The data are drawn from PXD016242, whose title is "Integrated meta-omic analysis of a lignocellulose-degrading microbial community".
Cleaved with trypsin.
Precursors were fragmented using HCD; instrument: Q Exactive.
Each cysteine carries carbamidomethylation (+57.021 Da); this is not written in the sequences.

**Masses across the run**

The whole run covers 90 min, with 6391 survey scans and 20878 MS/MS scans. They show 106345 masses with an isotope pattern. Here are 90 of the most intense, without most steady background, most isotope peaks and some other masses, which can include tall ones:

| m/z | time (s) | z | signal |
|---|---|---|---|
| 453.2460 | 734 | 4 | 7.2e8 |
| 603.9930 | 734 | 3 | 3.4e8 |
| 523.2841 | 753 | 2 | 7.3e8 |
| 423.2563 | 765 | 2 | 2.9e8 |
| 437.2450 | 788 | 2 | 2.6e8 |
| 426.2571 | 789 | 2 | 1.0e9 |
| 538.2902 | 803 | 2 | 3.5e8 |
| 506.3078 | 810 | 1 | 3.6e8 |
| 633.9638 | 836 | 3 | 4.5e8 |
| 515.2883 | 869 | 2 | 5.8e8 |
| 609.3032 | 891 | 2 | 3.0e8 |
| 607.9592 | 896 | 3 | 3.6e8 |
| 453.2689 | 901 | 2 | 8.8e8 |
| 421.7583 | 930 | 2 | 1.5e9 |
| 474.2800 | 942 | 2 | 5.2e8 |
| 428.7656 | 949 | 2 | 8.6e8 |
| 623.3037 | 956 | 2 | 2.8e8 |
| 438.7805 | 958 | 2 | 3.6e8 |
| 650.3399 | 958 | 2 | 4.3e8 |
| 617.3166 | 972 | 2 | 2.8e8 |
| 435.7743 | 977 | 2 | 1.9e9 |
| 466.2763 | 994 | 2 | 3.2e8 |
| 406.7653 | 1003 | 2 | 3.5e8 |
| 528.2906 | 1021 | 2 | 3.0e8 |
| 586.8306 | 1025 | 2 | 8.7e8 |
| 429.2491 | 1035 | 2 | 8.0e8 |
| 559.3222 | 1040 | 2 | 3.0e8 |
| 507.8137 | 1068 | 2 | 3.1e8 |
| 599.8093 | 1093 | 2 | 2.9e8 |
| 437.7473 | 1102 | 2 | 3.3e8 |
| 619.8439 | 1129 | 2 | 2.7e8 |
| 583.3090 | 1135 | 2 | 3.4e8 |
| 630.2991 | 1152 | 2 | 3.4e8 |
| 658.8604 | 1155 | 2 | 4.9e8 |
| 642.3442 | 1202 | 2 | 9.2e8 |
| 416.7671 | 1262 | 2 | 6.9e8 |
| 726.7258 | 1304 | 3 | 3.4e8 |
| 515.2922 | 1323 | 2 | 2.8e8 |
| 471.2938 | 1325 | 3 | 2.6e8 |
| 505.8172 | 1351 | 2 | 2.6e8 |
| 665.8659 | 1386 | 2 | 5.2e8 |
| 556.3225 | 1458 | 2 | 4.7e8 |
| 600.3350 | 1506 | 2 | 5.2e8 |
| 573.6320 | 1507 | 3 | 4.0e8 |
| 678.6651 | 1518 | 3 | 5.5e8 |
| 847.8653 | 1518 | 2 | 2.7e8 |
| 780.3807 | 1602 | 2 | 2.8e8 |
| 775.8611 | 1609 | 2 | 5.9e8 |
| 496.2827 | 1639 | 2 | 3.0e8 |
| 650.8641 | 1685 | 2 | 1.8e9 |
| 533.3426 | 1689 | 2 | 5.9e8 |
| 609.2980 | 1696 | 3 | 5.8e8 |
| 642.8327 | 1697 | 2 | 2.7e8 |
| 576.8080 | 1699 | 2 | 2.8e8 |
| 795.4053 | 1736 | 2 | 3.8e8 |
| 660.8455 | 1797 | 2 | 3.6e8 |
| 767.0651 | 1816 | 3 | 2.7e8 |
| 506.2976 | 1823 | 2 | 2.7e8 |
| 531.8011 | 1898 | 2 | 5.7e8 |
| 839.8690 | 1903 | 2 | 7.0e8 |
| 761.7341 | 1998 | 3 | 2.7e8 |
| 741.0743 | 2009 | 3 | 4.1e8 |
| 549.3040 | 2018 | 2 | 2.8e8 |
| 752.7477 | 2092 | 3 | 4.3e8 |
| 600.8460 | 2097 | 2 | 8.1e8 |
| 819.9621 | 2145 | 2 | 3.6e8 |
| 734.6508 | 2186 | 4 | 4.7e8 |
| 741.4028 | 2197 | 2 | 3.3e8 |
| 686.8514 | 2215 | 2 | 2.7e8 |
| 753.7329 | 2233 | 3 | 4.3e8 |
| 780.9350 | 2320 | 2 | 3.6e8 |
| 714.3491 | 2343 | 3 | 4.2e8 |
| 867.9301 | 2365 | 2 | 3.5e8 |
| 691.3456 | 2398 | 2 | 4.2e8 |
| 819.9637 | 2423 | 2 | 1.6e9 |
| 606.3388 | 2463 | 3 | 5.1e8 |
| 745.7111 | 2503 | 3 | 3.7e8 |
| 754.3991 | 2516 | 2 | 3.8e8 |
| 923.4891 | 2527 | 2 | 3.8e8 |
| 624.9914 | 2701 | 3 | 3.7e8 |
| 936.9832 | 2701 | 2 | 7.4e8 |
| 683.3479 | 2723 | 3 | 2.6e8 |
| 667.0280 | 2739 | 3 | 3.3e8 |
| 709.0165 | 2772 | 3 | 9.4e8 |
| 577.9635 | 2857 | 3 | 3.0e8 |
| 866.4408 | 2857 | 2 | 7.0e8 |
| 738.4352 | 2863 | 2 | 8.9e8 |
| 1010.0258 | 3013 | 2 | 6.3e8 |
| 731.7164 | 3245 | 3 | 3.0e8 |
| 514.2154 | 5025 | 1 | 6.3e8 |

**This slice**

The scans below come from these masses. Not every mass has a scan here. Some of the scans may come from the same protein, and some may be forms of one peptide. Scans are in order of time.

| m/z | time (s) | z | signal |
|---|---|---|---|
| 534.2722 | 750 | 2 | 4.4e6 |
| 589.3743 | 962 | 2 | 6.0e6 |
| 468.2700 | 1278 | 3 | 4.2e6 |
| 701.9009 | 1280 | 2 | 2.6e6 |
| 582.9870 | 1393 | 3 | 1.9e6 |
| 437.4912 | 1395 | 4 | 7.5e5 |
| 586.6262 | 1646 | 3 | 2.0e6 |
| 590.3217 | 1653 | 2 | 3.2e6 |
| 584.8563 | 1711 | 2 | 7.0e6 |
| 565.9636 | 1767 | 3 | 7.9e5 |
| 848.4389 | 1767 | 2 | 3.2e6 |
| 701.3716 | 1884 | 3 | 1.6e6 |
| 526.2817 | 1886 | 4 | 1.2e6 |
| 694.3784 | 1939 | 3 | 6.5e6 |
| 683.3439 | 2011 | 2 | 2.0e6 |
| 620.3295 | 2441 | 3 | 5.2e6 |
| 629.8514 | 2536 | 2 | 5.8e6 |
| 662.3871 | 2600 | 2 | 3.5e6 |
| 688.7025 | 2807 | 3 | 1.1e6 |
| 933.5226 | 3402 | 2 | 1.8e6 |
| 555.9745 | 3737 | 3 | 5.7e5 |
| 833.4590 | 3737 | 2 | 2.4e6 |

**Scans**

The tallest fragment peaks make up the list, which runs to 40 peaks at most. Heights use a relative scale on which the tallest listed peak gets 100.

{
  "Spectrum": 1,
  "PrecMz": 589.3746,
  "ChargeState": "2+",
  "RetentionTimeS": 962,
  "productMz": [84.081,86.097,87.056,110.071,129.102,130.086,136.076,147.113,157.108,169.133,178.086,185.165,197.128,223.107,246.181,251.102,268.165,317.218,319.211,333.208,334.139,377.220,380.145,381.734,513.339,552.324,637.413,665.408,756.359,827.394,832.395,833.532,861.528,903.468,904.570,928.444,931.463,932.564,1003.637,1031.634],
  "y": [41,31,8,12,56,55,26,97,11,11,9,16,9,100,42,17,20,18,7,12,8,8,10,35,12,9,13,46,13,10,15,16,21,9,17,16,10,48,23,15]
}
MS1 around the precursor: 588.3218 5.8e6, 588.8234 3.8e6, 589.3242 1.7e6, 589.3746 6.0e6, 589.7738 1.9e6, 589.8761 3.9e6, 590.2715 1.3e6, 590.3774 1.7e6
Proposed peptides:
1) RPLQGIPVAVK (prob. 0.99)
Annotated peaks: 147.113 y1; 246.181 y2; 317.218 y3; 513.339 y5; 552.324 b5; 665.408 b6; 333.208 b6(2+); 381.734 b7(2+); 861.528 b8; 932.564 b9; 1031.634 b10; 129.102 y1-H2O; 130.086 y1-NH3; 637.413 a6; 833.532 a8; 904.570 a9; 1003.637 a10; 169.133 int PV-CO; 197.128 int PV; 268.165 int GIP; 84.081 K-NH3 immonium; 86.097 L/I immonium
Another precursor seems to contribute: SYTATYDMVK [z=2] - 251.102 b2; 377.220 y3; 756.359 y6; 827.394 y7; 928.444 y8

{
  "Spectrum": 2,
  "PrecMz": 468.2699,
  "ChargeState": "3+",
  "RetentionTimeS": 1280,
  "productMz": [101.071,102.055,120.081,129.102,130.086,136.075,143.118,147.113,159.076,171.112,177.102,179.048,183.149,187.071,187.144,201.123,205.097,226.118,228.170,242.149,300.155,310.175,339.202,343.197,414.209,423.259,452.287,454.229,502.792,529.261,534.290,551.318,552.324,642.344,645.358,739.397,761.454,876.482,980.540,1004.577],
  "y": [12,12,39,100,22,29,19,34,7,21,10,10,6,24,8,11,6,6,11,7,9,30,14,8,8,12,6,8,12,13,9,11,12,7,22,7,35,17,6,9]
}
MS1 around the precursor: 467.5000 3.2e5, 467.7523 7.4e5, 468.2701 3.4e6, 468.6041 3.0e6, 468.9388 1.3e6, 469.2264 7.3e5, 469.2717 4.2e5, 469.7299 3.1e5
Proposed peptides:
1) LGEVKDPLQLYK (prob. 0.99)
Annotated peaks: 147.113 y1; 310.175 y2; 423.259 y3; 551.318 y4; 761.454 y6; 876.482 y7; 1004.577 y8; 502.792 y8(2+); 552.324 y9(2+); 645.358 y11(2+); 171.112 b2; 300.155 b3; 642.344 b6; 739.397 b7; 980.540 b9; 129.102 y1-H2O; 130.086 y1-NH3; 534.290 y4-NH3; 143.118 a2; 159.076 int GE-CO; 187.071 int GE; 228.170 int VK; 242.149 int LQ; 339.202 int PLQ; 343.197 int VKD; 452.287 int PLQL; 454.229 int DPLQ; 101.071 Q immonium; 102.055 E immonium; 136.075 Y immonium

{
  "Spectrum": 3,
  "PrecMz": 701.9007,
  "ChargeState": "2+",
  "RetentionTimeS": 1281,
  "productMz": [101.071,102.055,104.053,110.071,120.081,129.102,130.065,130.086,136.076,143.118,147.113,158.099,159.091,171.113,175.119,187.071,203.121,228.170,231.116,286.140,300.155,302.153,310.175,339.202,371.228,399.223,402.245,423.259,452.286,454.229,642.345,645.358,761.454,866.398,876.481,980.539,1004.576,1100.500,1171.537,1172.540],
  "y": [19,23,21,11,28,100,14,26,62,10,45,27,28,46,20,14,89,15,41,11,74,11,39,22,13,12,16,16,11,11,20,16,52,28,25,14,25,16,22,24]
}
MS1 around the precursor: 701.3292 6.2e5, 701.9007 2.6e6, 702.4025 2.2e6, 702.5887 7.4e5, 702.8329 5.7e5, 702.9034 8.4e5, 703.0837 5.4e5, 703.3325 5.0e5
Same neutral mass as scan 2, at another charge and at about the same time. The peaks in common include that scan's b9, y1, y2, y3, y6, y7, y8 and y11(2+).
Proposed peptides:
1) LGEVKDPLQLYK (prob. 0.99)
Annotated peaks: 147.113 y1; 310.175 y2; 423.259 y3; 761.454 y6; 876.481 y7; 1004.576 y8; 645.358 y11(2+); 171.113 b2; 300.155 b3; 399.223 b4; 642.345 b6; 980.539 b9; 129.102 y1-H2O; 130.086 y1-NH3; 143.118 a2; 371.228 a4; 187.071 int GE; 228.170 int VK; 286.140 int GEV; 339.202 int PLQ; 452.286 int PLQL; 454.229 int DPLQ; 101.071 Q immonium; 102.055 E immonium; 136.076 Y immonium

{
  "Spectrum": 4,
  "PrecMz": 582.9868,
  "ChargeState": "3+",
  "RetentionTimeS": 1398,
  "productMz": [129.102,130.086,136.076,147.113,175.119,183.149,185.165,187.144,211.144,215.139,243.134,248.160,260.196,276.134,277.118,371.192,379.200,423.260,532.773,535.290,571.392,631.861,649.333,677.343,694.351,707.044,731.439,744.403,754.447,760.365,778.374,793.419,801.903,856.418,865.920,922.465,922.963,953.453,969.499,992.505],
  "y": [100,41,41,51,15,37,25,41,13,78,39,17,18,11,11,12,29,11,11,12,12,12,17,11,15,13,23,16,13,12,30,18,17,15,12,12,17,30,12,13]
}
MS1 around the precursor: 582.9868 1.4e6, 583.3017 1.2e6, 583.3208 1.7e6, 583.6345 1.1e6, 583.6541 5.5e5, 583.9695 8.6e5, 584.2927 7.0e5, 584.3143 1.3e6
Proposed peptides:
1) LEQDKELHAFLYLK (prob. 0.99)
Annotated peaks: 147.113 y1; 260.196 y2; 423.260 y3; 754.447 y6; 243.134 b2; 371.192 b3; 532.773 b9(2+); 129.102 y1-H2O; 130.086 y1-NH3; 744.403 y12-NH3(2+); 215.139 a2; 136.076 Y immonium
Another precursor seems to contribute: LEQASVQTIENGVMTK [z=3] - 248.160 y2; 379.200 y3; 535.290 y5; 649.333 y6; 778.374 y7; 992.505 y9

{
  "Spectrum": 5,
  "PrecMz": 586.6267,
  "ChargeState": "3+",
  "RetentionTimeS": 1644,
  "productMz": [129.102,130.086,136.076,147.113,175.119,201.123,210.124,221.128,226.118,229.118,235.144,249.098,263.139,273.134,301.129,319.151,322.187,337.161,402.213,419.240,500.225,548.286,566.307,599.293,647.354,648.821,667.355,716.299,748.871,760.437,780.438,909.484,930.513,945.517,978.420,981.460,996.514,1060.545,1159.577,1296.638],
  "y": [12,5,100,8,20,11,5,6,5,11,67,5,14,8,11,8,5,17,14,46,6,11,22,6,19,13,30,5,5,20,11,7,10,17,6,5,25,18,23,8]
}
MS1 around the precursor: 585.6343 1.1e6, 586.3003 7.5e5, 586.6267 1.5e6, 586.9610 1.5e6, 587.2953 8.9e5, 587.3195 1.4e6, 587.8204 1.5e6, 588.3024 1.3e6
Proposed peptides: no peptide assigned

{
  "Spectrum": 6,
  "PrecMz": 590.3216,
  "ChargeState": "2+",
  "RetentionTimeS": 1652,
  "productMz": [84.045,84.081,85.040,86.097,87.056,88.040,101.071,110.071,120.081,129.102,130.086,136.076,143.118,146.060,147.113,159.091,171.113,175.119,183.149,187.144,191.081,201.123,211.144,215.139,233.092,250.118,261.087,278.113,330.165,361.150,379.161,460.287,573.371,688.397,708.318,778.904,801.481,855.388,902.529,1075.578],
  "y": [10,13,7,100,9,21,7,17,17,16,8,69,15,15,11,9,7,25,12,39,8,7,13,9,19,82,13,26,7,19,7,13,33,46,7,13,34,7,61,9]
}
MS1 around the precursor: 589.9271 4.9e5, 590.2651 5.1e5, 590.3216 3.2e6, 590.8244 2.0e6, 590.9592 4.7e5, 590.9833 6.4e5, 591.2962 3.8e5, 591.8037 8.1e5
Proposed peptides:
1) NYTIDLTIAR (prob. 0.99)
Annotated peaks: 175.119 y1; 460.287 y4; 573.371 y5; 688.397 y6; 801.481 y7; 902.529 y8; 278.113 b2; 379.161 b3; 261.087 b2-NH3; 361.150 b3-H2O; 87.056 a1; 250.118 a2; 187.144 int TI-CO; 215.139 int TI; 330.165 int TID; 86.097 L/I immonium; 88.040 D immonium; 136.076 Y immonium

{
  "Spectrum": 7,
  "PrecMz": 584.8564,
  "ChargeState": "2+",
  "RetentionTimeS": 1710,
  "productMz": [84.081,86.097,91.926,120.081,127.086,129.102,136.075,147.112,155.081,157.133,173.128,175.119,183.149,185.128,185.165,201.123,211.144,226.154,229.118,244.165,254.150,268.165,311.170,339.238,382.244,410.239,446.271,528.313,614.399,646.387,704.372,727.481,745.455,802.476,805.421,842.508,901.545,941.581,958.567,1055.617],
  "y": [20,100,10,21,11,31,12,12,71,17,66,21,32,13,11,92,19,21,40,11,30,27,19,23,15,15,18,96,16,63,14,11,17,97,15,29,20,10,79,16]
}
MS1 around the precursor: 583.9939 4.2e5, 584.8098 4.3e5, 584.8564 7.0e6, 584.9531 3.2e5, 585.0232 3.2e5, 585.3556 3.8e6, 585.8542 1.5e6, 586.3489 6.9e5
Proposed peptides:
1) LPGVGVSIGLTR (prob. 0.99)
Annotated peaks: 175.119 y1; 446.271 y4; 646.387 y6; 745.455 y7; 802.476 y8; 901.545 y9; 958.567 y10; 1055.617 y11; 528.313 y11(2+); 211.144 b2; 268.165 b3; 183.149 a2; 127.086 int PG-CO; 155.081 int PG; 173.128 int SI-CO; 201.123 int SI; 254.150 int PGV; 311.170 int PGVG; 410.239 int PGVGV; 86.097 L/I immonium
Another precursor seems to contribute: DLVDILTRPK [z=2] - 147.112 y1; 229.118 b2; 244.165 y2; 614.399 y5; 727.481 y6; 842.508 y7; 941.581 y8

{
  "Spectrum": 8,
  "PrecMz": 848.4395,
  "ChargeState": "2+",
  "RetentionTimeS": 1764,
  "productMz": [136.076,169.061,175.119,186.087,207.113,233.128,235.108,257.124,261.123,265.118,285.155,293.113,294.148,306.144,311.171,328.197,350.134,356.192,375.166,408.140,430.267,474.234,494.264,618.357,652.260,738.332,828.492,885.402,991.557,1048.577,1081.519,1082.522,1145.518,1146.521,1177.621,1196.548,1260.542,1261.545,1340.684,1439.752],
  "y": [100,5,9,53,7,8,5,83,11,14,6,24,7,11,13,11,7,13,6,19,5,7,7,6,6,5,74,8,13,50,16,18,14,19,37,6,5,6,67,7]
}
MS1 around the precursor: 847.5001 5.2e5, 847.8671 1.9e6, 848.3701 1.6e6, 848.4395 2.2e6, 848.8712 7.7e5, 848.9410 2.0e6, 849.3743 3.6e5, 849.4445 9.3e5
Proposed peptides:
1) ANAVYEGYPLSTALAR (prob. 0.99)
Annotated peaks: 175.119 y1; 618.357 y6; 828.492 y8; 991.557 y9; 1048.577 y10; 1177.621 y11; 1340.684 y12; 1439.752 y13; 186.087 b2; 257.124 b3; 356.192 b4; 169.061 b2-NH3; 328.197 a4; 233.128 int YP-CO; 261.123 int YP; 265.118 int YE-CO; 285.155 int NAV; 293.113 int YE; 350.134 int YEG; 136.076 Y immonium

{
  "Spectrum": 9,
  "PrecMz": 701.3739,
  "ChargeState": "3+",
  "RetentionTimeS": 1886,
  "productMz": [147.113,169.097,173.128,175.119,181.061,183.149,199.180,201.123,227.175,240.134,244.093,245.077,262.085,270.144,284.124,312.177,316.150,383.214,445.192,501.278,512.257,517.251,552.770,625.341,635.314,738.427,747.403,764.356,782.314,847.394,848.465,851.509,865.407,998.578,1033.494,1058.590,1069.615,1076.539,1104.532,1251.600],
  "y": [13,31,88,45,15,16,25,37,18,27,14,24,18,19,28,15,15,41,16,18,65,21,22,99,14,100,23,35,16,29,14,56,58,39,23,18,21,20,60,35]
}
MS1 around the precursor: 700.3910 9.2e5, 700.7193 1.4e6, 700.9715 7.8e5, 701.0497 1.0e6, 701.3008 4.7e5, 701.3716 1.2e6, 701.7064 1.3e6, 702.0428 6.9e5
Proposed peptides:
1) SREVYETPAAFLLLEAHR (prob. 0.99)
Annotated peaks: 175.119 y1; 312.177 y2; 383.214 y3; 512.257 y4; 625.341 y5; 738.427 y6; 851.509 y7; 998.578 y8; 1069.615 y9; 635.314 b5; 764.356 b6; 865.407 b7; 1033.494 b9; 517.251 b9(2+); 1104.532 b10; 552.770 b10(2+); 1251.600 b11; 847.394 b7-H2O; 1076.539 a10; 169.097 int PA; 199.180 int LL-CO; 227.175 int LL; 240.134 int PAA; 270.144 int TPA

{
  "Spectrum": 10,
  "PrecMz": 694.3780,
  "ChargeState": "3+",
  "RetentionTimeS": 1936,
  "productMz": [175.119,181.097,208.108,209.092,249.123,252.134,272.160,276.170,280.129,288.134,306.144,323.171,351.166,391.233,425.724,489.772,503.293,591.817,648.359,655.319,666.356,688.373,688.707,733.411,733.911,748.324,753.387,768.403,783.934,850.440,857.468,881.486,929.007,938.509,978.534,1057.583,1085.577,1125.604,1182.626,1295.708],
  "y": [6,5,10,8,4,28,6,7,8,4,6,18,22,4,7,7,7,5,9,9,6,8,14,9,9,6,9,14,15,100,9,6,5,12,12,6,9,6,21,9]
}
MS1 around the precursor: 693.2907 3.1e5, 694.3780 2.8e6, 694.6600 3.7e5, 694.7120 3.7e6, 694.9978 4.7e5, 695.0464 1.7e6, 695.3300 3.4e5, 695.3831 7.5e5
Proposed peptides:
1) QPAAFTGIIGFKPSYGAISR (prob. 0.99)
Annotated peaks: 175.119 y1; 503.293 y5; 666.356 y6; 753.387 y7; 850.440 y8; 425.724 y8(2+); 978.534 y9; 489.772 y9(2+); 1125.604 y10; 1182.626 y11; 591.817 y11(2+); 1295.708 y12; 648.359 y12(2+); 733.411 y14(2+); 783.934 y15(2+); 857.468 y16(2+); 208.108 b2-H2O; 209.092 b2-NH3; 280.129 b3-NH3; 351.166 b4-NH3; 655.319 b7-H2O; 768.403 b8-H2O; 881.486 b9-H2O; 938.509 b10-H2O; 1085.577 b11-H2O; 688.373 parent-H2O(3+); 688.707 parent-NH3(3+); 249.123 int FT; 272.160 int TGI; 276.170 int FK; 288.134 int FTG-H2O; 306.144 int FTG; 733.911 y14(2+) iso1

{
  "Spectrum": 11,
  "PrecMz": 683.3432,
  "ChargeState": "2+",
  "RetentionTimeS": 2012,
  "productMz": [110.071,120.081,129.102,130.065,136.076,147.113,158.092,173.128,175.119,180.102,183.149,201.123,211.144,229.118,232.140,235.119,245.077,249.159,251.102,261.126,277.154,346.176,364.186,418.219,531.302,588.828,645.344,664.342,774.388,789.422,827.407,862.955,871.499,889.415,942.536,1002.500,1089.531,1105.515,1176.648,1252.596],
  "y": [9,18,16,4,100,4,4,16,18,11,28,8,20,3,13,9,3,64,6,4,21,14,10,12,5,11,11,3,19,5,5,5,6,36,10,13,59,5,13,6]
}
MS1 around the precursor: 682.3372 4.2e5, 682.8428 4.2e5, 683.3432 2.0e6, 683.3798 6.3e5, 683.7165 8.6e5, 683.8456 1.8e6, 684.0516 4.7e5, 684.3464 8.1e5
Proposed peptides:
1) LYSIDENLWGR (prob. 0.99)
Annotated peaks: 175.119 y1; 232.140 y2; 418.219 y3; 531.302 y4; 645.344 y5; 774.388 y6; 889.415 y7; 1002.500 y8; 1089.531 y9; 1252.596 y10; 277.154 b2; 364.186 b3; 158.092 y1-NH3; 346.176 b3-H2O; 249.159 a2; 173.128 int SI-CO; 201.123 int SI; 229.118 int ID; 245.077 int DE; 251.102 int YS; 136.076 Y immonium

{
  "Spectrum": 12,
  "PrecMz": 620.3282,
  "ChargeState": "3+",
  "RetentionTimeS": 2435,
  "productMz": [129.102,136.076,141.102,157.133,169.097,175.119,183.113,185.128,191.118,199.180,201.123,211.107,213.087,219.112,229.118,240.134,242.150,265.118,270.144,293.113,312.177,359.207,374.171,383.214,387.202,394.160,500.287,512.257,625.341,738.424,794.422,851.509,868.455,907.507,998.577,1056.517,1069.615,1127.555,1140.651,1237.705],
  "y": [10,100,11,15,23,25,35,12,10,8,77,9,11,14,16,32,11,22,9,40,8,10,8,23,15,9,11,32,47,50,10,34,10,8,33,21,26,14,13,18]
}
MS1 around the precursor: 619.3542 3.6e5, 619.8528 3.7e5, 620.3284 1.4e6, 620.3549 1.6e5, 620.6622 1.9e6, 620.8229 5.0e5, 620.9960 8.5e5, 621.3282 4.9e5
Relative to scan 9, this peptide measures about 243.14 Da lighter. Recurring here: scan 9's y2, y3, y4, y5, y6, y7, y8 and y9.
Proposed peptides:
1) EVYETPAAFLLLEAHR (prob. 0.99)
Annotated peaks: 175.119 y1; 312.177 y2; 383.214 y3; 512.257 y4; 625.341 y5; 738.424 y6; 851.509 y7; 998.577 y8; 1069.615 y9; 1140.651 y10; 1237.705 y11; 229.118 b2; 211.107 b2-H2O; 374.171 b3-H2O; 201.123 a2; 141.102 int PA-CO; 169.097 int PA; 191.118 int AF-CO; 219.112 int AF; 240.134 int PAA; 265.118 int YE-CO; 270.144 int TPA; 293.113 int YE; 387.202 int PAAF; 394.160 int YET; 500.287 int PAAFL; 136.076 Y immonium

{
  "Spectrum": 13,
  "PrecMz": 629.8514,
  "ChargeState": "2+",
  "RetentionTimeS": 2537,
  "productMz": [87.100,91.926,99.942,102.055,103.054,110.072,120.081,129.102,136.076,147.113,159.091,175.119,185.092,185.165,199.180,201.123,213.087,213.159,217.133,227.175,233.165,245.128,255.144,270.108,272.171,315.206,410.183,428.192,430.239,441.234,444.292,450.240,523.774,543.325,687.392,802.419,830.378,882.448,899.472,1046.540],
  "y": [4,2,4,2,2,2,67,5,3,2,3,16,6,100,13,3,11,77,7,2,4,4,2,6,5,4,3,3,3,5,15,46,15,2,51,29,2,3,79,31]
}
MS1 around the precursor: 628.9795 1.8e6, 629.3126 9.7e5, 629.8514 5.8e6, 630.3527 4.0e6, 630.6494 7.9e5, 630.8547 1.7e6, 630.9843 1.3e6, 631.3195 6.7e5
Proposed peptides:
1) VIFPDGWGLVR (prob. 0.99)
Annotated peaks: 175.119 y1; 444.292 y4; 687.392 y6; 802.419 y7; 899.472 y8; 450.240 y8(2+); 1046.540 y9; 523.774 y9(2+); 213.159 b2; 882.448 y8-NH3; 441.234 y8-H2O(2+); 185.165 a2; 185.092 int PD-CO; 213.087 int PD; 217.133 int FP-CO; 245.128 int FP; 270.108 int PDG; 120.081 F immonium; 159.091 W immonium

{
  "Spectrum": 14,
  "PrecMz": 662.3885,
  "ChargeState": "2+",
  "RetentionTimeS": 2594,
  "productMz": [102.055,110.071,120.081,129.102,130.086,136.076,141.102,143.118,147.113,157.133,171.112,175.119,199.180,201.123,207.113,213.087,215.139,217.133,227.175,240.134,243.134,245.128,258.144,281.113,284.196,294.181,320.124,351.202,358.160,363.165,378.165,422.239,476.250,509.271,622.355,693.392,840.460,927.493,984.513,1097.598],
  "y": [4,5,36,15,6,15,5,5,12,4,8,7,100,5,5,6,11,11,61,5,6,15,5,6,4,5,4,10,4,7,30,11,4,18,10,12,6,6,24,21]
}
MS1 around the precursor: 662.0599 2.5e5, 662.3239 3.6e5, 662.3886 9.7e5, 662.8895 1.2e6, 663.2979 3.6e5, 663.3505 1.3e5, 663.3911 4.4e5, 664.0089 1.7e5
Proposed peptides:
1) ILLGSFALSAGFK (prob. 0.99)
Annotated peaks: 147.113 y1; 294.181 y2; 351.202 y3; 422.239 y4; 509.271 y5; 622.355 y6; 693.392 y7; 840.460 y8; 927.493 y9; 984.513 y10; 1097.598 y11; 227.175 b2; 129.102 y1-H2O; 130.086 y1-NH3; 199.180 a2; 143.118 int LG-CO; 171.112 int LG; 201.123 int LS; 240.134 int LGS-H2O; 258.144 int LGS; 284.196 int LLG; 363.165 int GSFA; 120.081 F immonium

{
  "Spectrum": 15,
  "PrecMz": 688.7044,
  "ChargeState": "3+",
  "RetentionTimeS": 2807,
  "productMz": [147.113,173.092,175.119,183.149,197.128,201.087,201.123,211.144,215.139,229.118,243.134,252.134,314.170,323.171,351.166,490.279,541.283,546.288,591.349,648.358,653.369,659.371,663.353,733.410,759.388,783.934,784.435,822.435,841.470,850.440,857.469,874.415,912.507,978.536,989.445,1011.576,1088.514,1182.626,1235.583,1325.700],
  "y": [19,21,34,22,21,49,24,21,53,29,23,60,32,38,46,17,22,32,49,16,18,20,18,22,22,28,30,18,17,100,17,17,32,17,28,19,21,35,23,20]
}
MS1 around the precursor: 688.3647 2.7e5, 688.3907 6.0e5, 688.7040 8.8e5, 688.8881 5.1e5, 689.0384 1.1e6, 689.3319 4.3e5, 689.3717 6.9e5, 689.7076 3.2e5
Relative to scan 10, the neutral mass is about 17.02 Da lighter. Shared peaks include that scan's y1, y8, y9, y11, y12(2+), y14(2+), y15(2+) and y16(2+).
Proposed peptides:
1) [Gln->pyro-Glu]-QPAAFTGIIGFKPSYGAISR (prob. 0.90)
Annotated peaks: 175.119 y1; 850.440 y8; 978.536 y9; 1182.626 y11; 648.358 y12(2+); 733.410 y14(2+); 783.934 y15(2+); 857.469 y16(2+); 351.166 b4; 252.134 a3; 323.171 a4; 784.435 y15(2+) iso1

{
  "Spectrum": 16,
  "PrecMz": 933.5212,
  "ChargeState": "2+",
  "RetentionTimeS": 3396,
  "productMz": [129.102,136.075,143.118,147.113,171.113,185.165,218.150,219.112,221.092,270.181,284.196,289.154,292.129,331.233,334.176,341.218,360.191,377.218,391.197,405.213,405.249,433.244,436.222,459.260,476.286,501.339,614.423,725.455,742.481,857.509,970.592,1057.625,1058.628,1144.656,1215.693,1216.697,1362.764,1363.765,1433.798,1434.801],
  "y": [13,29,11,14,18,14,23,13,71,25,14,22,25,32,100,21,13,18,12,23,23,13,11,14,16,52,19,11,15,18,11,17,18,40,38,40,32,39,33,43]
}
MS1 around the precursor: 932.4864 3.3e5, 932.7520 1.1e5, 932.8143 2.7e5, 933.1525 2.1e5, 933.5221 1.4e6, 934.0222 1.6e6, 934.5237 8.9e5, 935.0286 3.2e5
Proposed peptides:
1) YGLVAFASSLDQIGILAK (prob. 0.99)
Annotated peaks: 147.113 y1; 218.150 y2; 331.233 y3; 501.339 y5; 614.423 y6; 742.481 y7; 857.509 y8; 970.592 y9; 1057.625 y10; 1144.656 y11; 1215.693 y12; 1362.764 y13; 1433.798 y14; 221.092 b2; 334.176 b3; 433.244 b4; 129.102 y1-H2O; 725.455 y7-NH3; 405.249 a4; 143.118 int GL-CO; 171.113 int GL; 219.112 int AF; 270.181 int GLV; 284.196 int LVA; 341.218 int GLVA; 136.075 Y immonium; 1058.628 y10 iso1; 1216.697 y12 iso1; 1363.765 y13 iso1; 1434.801 y14 iso1

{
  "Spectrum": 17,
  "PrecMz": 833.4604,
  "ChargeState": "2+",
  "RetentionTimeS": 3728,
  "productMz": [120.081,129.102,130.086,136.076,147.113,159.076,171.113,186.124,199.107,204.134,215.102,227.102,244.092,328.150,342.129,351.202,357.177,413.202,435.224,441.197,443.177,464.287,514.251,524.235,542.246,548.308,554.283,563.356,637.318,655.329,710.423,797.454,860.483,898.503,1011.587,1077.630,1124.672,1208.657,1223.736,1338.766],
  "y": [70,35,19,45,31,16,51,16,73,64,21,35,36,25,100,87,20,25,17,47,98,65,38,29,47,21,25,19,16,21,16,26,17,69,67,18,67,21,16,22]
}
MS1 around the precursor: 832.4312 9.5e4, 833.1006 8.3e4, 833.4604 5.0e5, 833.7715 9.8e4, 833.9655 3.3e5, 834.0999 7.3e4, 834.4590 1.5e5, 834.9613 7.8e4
Proposed peptides:
1) TPEDVLLTSFVLFGK (prob. 0.99)
Annotated peaks: 147.113 y1; 204.134 y2; 351.202 y3; 464.287 y4; 563.356 y5; 710.423 y6; 797.454 y7; 898.503 y8; 1011.587 y9; 1124.672 y10; 1223.736 y11; 1338.766 y12; 199.107 b2; 328.150 b3; 443.177 b4; 542.246 b5; 655.329 b6; 129.102 y1-H2O; 130.086 y1-NH3; 186.124 y2-H2O; 524.235 b5-H2O; 637.318 b6-H2O; 171.113 a2; 514.251 a5; 215.102 int DV; 227.102 int PE; 342.129 int PED; 435.224 int TSFV; 441.197 int PEDV; 554.283 int PEDVL; 120.081 F immonium

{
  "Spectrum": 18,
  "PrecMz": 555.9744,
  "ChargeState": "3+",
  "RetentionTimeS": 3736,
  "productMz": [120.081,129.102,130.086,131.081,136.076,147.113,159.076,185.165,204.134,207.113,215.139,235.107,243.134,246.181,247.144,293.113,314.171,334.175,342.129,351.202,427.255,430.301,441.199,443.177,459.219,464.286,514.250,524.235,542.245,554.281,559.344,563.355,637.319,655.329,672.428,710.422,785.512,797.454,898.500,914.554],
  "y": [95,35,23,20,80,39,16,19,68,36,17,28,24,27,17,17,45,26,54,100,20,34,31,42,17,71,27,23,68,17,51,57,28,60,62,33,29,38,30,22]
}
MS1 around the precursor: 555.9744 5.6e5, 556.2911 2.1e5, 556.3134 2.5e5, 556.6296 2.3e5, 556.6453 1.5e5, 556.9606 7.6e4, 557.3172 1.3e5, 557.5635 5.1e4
The same neutral mass as scan 17, at another charge and at about the same time. The peaks in common include that scan's y1, y2, y3, y4, y5, y6, y7 and y8.
Proposed peptides:
1) TPEDVLLTSFVLFGK (prob. 0.99)
Annotated peaks: 147.113 y1; 204.134 y2; 351.202 y3; 464.286 y4; 563.355 y5; 710.422 y6; 797.454 y7; 898.500 y8; 443.177 b4; 542.245 b5; 655.329 b6; 129.102 y1-H2O; 130.086 y1-NH3; 334.175 y3-NH3; 524.235 b5-H2O; 637.319 b6-H2O; 514.250 a5; 207.113 int SF-CO; 215.139 int LT; 235.107 int SF; 247.144 int FV; 342.129 int PED; 441.199 int PEDV; 554.281 int PEDVL; 120.081 F immonium
Another precursor seems to contribute: SAQTAMYEILEALVK [z=3] - 159.076 b2; 246.181 y2; 430.301 y4; 459.219 b5; 559.344 y5; 672.428 y6; 785.512 y7; 914.554 y8

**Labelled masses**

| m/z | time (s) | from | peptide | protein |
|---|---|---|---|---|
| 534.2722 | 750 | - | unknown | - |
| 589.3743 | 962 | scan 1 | RPLQGIPVAVK | gatA |
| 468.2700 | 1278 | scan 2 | LGEVKDPLQLYK | gatA |
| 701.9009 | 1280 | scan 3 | LGEVKDPLQLYK | gatA |
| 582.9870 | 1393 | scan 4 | LEQDKELHAFLYLK | gatA |
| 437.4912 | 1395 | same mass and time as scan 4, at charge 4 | LEQDKELHAFLYLK | gatA |
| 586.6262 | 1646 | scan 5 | unknown | - |
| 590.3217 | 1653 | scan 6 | NYTIDLTIAR | hisS |
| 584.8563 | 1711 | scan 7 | LPGVGVSIGLTR | hisS |
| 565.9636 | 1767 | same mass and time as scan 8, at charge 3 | ANAVYEGYPLSTALAR | argG |
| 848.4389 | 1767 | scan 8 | ANAVYEGYPLSTALAR | argG |
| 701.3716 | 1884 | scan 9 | SREVYETPAAFLLLEAHR | argG |
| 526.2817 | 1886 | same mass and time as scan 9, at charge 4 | SREVYETPAAFLLLEAHR | argG |
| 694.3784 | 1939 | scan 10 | QPAAFTGIIGFKPSYGAISR | gatA |
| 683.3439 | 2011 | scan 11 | LYSIDENLWGR | argG |
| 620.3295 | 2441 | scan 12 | EVYETPAAFLLLEAHR | argG |
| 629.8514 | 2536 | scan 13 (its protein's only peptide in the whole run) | VIFPDGWGLVR | algC (rests on one peptide) |
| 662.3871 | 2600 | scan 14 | ILLGSFALSAGFK | gatA |
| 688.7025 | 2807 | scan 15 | [Gln->pyro-Glu]-QPAAFTGIIGFKPSYGAISR | gatA |
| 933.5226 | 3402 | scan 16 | YGLVAFASSLDQIGILAK | gatA |
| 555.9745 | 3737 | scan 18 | TPEDVLLTSFVLFGK | gatA |
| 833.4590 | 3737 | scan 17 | TPEDVLLTSFVLFGK | gatA |

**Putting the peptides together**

- Scans 1, 2, 3, 4, 10, 14, 15, 16, 17 and 18: 7 peptides of Glutamyl-tRNA(Gln) amidotransferase subunit A (gatA, B5Y6V0, Coprothermobacter proteolyticus). These scans cover residues 28-41, 63-73, 175-227, 346-358 and 398-409 of its 464 residues.
- Scans 6 and 7: 2 peptides of Histidine--tRNA ligase (hisS, F4LQQ3, Tepidanaerobacter acetatoxydans). These scans cover residues 268-277 and 318-329 of its 438 residues.
- Scans 8, 9, 11 and 12: 4 peptides of Argininosuccinate synthase (argG, A0A842YMF5, Methanothermobacter thermautotrophicus). These scans cover residues 78-93, 168-178 and 263-280 of its 394 residues.